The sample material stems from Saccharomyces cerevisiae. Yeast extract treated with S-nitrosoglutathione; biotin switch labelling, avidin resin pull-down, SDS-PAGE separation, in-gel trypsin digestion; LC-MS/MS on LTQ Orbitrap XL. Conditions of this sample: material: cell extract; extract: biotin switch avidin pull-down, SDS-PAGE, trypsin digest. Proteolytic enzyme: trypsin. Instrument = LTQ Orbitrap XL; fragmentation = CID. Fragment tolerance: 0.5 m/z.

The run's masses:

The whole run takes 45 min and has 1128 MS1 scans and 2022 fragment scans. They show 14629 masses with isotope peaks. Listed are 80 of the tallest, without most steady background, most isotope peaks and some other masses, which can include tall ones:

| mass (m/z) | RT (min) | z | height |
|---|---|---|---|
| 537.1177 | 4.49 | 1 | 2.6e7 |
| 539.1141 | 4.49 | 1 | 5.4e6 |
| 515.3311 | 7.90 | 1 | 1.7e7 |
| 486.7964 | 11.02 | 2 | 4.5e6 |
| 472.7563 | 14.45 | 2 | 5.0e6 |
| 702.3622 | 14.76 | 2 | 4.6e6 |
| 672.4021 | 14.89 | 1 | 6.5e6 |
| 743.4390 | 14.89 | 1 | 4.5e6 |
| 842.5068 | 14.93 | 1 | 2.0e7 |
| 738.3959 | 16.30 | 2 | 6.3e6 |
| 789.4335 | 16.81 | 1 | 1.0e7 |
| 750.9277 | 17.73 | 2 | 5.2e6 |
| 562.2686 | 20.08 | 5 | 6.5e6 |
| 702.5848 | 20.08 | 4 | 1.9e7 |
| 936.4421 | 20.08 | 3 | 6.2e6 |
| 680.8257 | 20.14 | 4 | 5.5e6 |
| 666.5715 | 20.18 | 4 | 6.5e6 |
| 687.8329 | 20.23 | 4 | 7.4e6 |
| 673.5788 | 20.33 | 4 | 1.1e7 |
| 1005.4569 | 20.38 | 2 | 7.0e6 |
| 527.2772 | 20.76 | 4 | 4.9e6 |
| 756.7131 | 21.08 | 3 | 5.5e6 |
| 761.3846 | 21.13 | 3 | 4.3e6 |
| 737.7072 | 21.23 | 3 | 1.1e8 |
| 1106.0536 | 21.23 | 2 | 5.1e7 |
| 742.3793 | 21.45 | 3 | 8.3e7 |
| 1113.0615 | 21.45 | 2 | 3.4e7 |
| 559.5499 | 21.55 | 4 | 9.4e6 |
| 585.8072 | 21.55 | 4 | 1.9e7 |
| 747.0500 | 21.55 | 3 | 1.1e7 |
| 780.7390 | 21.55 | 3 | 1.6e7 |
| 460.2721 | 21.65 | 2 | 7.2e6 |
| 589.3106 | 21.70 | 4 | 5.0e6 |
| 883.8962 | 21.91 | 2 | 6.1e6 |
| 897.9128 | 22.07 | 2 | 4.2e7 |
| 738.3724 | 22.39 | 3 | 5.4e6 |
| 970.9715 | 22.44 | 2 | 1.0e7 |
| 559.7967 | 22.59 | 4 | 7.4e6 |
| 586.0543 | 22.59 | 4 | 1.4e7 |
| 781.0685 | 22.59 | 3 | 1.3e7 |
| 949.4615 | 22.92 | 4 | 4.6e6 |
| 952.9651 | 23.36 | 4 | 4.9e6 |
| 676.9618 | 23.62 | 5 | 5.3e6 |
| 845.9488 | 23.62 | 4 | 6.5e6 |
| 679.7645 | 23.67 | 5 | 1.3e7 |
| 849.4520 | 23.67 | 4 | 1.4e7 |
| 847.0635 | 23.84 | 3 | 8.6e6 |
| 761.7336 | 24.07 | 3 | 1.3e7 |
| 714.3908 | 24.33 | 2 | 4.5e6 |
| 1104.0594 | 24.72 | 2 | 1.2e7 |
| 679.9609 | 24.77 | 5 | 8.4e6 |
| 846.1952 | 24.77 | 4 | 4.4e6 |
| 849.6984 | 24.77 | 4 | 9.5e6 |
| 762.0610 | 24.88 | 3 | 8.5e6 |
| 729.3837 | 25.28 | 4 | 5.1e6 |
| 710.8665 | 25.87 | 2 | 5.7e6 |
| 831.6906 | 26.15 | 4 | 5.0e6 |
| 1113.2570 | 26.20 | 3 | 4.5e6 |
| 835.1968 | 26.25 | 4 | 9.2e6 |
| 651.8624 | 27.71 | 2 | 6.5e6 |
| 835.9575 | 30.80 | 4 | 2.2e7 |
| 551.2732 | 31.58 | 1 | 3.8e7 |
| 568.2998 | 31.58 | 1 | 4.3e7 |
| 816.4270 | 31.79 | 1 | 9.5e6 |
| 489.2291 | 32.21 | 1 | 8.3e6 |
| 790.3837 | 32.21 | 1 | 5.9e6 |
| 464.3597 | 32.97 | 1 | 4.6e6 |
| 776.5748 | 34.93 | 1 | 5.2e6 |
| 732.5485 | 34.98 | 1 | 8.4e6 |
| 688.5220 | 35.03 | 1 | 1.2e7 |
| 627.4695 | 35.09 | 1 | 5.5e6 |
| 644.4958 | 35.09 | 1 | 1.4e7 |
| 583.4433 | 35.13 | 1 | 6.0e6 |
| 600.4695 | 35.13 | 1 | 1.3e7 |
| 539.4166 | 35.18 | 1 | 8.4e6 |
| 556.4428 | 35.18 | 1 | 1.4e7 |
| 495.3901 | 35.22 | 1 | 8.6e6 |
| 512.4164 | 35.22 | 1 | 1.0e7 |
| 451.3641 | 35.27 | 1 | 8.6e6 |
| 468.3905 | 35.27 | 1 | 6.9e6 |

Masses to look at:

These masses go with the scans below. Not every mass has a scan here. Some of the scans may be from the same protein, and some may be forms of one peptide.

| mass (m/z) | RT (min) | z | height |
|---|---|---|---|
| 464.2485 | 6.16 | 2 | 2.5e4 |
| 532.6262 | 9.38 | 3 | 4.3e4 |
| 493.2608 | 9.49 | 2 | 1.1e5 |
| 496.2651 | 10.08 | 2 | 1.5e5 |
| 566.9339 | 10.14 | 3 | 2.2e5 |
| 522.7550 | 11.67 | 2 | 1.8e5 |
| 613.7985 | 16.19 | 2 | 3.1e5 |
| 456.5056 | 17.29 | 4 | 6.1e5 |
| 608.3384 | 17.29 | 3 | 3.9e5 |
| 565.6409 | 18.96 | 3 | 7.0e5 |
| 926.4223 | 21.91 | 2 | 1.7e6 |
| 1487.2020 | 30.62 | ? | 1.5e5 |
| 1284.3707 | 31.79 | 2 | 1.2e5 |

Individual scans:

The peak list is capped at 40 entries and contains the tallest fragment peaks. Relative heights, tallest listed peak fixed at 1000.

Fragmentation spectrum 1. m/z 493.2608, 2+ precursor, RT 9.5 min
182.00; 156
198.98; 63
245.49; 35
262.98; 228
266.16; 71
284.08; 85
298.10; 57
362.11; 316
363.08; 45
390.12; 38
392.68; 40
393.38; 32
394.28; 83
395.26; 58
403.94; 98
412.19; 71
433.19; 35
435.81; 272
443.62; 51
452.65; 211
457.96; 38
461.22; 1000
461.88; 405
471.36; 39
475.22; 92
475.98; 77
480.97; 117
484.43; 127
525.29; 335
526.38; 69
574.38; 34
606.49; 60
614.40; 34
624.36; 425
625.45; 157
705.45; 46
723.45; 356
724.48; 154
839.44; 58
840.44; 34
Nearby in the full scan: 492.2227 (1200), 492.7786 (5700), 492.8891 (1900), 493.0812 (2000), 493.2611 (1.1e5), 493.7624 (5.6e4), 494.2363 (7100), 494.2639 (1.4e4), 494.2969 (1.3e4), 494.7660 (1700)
Proposed peptide: DM[+15.9949]VVLQHK
Match probability: 0.99
Alternative assignments: none
What each peak is:
- b4, 461.22
- y5, 624.36
- y6, 723.45
- y4, 525.29
- b3, 362.11
- y7^2, 435.81
- b2, 262.98
- y5 13C, 625.45
- y6 13C, 724.48
- p-18^2, 484.43
- y2, 284.08
- y3-18, 394.28
- y3, 412.19
- y2-18, 266.16
- y4 13C, 526.38
- b7, 839.44
- y6-18, 705.45
- b3 13C, 363.08
- a4, 433.19
- b7 13C, 840.44
- b5, 574.38

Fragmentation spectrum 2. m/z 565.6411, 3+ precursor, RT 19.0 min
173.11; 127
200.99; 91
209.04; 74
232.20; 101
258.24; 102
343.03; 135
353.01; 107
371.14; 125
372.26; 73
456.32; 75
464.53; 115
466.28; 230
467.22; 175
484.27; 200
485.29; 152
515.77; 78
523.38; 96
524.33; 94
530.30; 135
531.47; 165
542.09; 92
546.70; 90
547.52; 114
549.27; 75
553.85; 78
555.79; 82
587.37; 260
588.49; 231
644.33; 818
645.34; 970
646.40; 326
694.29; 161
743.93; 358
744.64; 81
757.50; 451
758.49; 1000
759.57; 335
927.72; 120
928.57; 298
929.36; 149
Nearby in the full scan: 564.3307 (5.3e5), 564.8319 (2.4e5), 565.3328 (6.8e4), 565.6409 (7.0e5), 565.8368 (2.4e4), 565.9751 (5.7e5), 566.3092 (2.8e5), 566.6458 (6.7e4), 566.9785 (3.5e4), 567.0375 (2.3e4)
Proposed peptide: AHVDLEGLTLDKEVR
Match probability: 0.90
Alternative assignments: none
What each peak is:
- y13^2, 743.93
- y4, 531.47
- b7-18^2, 353.01
- y9^2, 515.77
- b2, 209.04

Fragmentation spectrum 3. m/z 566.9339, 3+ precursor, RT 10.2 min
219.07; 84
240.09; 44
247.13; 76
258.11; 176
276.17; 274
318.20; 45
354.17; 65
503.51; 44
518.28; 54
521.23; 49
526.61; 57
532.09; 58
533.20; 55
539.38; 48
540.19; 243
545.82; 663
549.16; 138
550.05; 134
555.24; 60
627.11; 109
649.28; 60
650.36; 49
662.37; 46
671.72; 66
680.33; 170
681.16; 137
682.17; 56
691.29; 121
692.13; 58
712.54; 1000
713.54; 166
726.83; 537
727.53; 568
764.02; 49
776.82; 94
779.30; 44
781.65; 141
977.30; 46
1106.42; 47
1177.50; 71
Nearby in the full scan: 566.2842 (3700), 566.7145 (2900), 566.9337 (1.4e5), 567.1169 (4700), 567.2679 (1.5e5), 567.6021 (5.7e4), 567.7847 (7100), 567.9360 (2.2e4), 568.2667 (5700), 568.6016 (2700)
Proposed peptide: M[+15.9949]VAEAEKFKEEDEK
Match probability: 0.98
Alternative assignments: none
What each peak is:
- b12^2, 712.54
- y12^2, 726.83
- y2, 276.17
- y2-18, 258.11
- y11^2, 691.29
- y10^2, 627.11
- b13^2 or y13^2, 776.82
- a2, 219.07
- b2, 247.13
- y5, 649.28
- b3, 318.20

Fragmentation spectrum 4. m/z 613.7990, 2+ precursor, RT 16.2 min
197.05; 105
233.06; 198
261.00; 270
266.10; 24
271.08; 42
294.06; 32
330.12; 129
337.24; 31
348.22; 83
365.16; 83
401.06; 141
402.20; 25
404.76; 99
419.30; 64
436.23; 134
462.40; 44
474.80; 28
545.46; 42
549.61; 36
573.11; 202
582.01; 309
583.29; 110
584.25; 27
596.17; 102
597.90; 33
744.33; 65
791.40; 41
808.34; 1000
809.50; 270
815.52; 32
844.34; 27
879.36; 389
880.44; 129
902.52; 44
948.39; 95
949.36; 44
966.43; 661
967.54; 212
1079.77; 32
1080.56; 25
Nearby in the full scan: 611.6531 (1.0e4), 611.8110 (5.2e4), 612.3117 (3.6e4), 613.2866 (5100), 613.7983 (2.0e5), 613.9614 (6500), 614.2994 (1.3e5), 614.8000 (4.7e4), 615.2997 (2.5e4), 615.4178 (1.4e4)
Proposed peptide: M[+15.9949]LSAPQFAAM[+15.9949]K
Match probability: 0.99
Alternative assignments: none
What each peak is:
- y7, 808.34
- y9, 966.43
- y8, 879.36
- b2, 261.00
- y7 13C, 809.50
- y9 13C, 967.54
- a2, 233.06
- b4-18, 401.06
- y4, 436.23
- y8 13C, 880.44
- b3-18, 330.12
- y5, 583.29
- y7^2, 404.76
- y9-18, 948.39
- b3, 348.22
- y3, 365.16
- y2, 294.06
- y9-18^2, 474.80
- y5 13C, 584.25
- b8-18, 844.34
- b4-18 13C, 402.20

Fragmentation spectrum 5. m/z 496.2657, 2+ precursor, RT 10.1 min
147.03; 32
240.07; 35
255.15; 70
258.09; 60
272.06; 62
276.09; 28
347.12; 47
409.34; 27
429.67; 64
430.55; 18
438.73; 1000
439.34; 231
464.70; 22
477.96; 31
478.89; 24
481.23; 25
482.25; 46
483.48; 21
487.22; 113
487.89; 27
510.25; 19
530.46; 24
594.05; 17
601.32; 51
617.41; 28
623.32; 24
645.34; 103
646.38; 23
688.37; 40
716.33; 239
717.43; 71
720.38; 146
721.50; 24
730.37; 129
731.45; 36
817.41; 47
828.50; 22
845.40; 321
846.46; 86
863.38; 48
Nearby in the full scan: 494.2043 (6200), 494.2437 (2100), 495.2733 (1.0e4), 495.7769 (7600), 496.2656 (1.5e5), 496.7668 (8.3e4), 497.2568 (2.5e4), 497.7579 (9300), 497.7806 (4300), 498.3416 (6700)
Proposed peptide: DRPLYAEK
Match probability: 0.99
Alternative assignments: none
What each peak is:
- y7^2, 438.73
- b7, 845.40
- b6, 716.33
- y6, 720.38
- p-18^2, 487.22
- b5, 645.34
- b7 13C, 846.46
- b6 13C, 717.43
- b2-17, 255.15
- b2, 272.06
- y2-18, 258.09
- a7, 817.41
- y3, 347.12
- b4, 482.25
- a6, 688.37
- y1, 147.03
- y2, 276.09
- y6 13C, 721.50
- y5, 623.32
- b5 13C, 646.38
- b7-17, 828.50
- y4, 510.25

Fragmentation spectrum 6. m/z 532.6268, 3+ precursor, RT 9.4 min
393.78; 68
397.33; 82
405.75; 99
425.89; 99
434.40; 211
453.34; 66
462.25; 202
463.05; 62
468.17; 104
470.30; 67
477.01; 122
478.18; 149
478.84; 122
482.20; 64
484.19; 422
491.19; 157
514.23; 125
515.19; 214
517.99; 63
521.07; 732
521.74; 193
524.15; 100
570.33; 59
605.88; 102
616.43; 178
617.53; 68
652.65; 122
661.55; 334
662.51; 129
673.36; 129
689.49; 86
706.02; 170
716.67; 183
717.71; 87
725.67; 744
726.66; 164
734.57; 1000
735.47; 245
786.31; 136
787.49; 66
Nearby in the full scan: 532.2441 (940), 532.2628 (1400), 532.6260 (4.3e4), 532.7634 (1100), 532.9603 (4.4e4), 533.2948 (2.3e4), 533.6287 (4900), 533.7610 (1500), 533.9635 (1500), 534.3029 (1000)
Proposed peptide: KGSISAEHGIGFHKK
Match probability: 0.99
Alternative assignments: none
What each peak is:
- y14^2, 734.57
- b14^2, 725.67
- b14^3, 484.19
- b13^2, 661.55
- b9^2, 434.40
- y8^2, 462.25
- y5, 616.43
- y13^2, 706.02
- y7, 786.31
- b7, 673.36
- y11^2, 605.88
- b8^2, 405.75
- y7^2, 393.78
- y5 13C, 617.53
- y7 13C, 787.49
- y9-18^2, 517.99

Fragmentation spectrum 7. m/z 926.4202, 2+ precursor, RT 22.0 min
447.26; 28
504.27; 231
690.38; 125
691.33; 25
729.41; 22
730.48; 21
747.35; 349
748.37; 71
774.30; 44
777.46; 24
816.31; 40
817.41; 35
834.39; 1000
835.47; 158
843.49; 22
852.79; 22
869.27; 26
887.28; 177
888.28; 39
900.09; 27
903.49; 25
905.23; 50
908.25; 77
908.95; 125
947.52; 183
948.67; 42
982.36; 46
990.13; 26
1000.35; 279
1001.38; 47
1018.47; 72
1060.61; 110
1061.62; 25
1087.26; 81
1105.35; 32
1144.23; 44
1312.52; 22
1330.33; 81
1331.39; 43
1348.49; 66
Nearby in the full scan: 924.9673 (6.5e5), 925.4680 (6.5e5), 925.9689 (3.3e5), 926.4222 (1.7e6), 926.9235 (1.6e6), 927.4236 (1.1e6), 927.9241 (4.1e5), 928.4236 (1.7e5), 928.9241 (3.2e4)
Proposed peptide: QVFEIC[+57.0215]QEAGQHM[+15.9949]MK
Match probability: 0.45
Alternative assignments: QVFEIC[+57.0215]QEAGQHMM[+15.9949]K, probability 0.35
What each peak is, taking the likeliest candidate:
- y6, 747.35
- b4, 504.27
- y8, 947.52
- b7-18, 887.28
- y5, 690.38
- y6 13C, 748.37
- y11, 1348.49
- y8 13C, 948.67
- b9, 1105.35
- y5 13C, 691.33
- b6, 777.46
- y6-18, 729.41

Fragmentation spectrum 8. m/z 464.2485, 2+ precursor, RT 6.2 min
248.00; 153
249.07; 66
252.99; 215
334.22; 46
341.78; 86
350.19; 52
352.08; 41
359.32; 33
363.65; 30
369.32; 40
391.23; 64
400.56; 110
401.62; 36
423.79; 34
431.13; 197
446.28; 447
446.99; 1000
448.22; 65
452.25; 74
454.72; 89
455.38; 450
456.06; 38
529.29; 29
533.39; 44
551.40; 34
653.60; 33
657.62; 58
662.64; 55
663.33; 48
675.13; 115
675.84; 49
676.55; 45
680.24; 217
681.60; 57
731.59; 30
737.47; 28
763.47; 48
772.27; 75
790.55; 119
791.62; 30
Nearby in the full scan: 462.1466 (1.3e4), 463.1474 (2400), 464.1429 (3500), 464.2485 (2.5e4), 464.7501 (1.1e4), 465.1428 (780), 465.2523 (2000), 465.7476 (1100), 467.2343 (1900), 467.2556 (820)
Proposed peptide: HDVKAETK
Match probability: 0.99
Alternative assignments: none
What each peak is:
- p-18^2, 455.38
- b6, 680.24
- b2, 252.99
- y4-17, 431.13
- y2, 248.00
- y7, 790.55
- y6, 675.13
- y7-18, 772.27
- b6-17, 663.33
- b3, 352.08
- b5, 551.40
- y7 13C, 791.62

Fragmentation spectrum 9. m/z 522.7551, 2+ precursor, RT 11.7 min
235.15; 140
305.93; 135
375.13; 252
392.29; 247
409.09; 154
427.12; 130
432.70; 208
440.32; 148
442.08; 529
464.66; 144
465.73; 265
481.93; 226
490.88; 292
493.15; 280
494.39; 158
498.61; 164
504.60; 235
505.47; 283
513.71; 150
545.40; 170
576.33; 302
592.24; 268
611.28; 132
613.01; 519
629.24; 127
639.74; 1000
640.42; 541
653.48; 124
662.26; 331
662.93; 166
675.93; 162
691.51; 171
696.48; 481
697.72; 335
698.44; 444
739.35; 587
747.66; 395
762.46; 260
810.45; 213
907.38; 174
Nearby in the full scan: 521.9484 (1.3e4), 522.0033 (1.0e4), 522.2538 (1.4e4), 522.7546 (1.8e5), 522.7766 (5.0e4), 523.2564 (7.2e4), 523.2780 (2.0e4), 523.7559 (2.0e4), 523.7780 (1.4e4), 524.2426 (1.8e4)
Proposed peptide: M[+15.9949]SAYAISASK
Match probability: 0.99
Alternative assignments: none
What each peak is:
- y7, 739.35
- y6, 576.33
- y5, 505.47
- y4-17, 375.13
- y4, 392.29
- y8, 810.45
- p-18^2, 513.71
- b2, 235.15
- b3, 305.93
- b6, 653.48

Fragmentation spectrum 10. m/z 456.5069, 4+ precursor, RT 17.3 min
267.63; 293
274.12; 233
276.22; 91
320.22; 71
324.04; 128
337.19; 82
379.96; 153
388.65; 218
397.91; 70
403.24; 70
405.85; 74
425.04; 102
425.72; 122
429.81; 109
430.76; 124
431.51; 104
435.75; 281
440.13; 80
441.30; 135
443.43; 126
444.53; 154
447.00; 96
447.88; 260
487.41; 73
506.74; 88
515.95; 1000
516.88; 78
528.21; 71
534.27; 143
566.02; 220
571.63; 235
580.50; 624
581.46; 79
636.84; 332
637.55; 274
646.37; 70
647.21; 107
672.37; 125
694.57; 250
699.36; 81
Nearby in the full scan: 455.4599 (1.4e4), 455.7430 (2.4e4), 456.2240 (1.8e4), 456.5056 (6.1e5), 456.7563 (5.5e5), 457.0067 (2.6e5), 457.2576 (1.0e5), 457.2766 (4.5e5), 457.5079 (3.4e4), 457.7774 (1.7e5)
Proposed peptide: KAHVDLEGLTLDKEVR
Match probability: 0.99
Alternative assignments: none
What each peak is:
- y9^2, 515.95
- y10^2, 580.50
- y11^2, 636.84
- y12^2, 694.57
- y2, 274.12
- b5-17, 534.27
- b8^2, 425.72
- b12^2 or b6-17, 647.21
- b5^2, 276.22
- b3, 337.19
- y8^2, 487.41
- b3-17, 320.22
- y3, 403.24

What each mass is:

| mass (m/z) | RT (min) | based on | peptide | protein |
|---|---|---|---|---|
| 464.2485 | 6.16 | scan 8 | HDVKAETK | PDC1 (or a close relative) |
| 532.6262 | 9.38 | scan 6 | KGSISAEHGIGFHKK | DLD3 |
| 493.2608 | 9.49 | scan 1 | DM[+15.9949]VVLQHK | LYS9 |
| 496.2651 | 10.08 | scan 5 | DRPLYAEK | ADE2 |
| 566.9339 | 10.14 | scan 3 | M[+15.9949]VAEAEKFKEEDEK | SSA2 (or a close relative) |
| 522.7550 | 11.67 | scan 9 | M[+15.9949]SAYAISASK | ADE2 |
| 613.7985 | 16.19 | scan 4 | M[+15.9949]LSAPQFAAM[+15.9949]K | SER33 (or a close relative) |
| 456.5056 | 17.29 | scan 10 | KAHVDLEGLTLDKEVR | ARG1 |
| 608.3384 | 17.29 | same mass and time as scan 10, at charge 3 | KAHVDLEGLTLDKEVR | ARG1 |
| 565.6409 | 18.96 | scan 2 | AHVDLEGLTLDKEVR | ARG1 |
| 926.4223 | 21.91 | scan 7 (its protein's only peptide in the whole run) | QVFEIC[+57.0215]QEAGQHM[+15.9949]MK (only a guess) | SEC39, if the peptide is right (rests on one peptide) |
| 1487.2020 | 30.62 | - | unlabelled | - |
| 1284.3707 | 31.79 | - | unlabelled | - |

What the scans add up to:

- Scans 2 and 10: 2 peptides of Argininosuccinate synthase (ARG1, P22768). These scans cover residues 295-310 of its 420 residues.
- Scans 5 and 9: 2 peptides of Phosphoribosylaminoimidazole carboxylase (ADE2, P21264). These scans cover residues 177-184 and 446-455 of its 571 residues.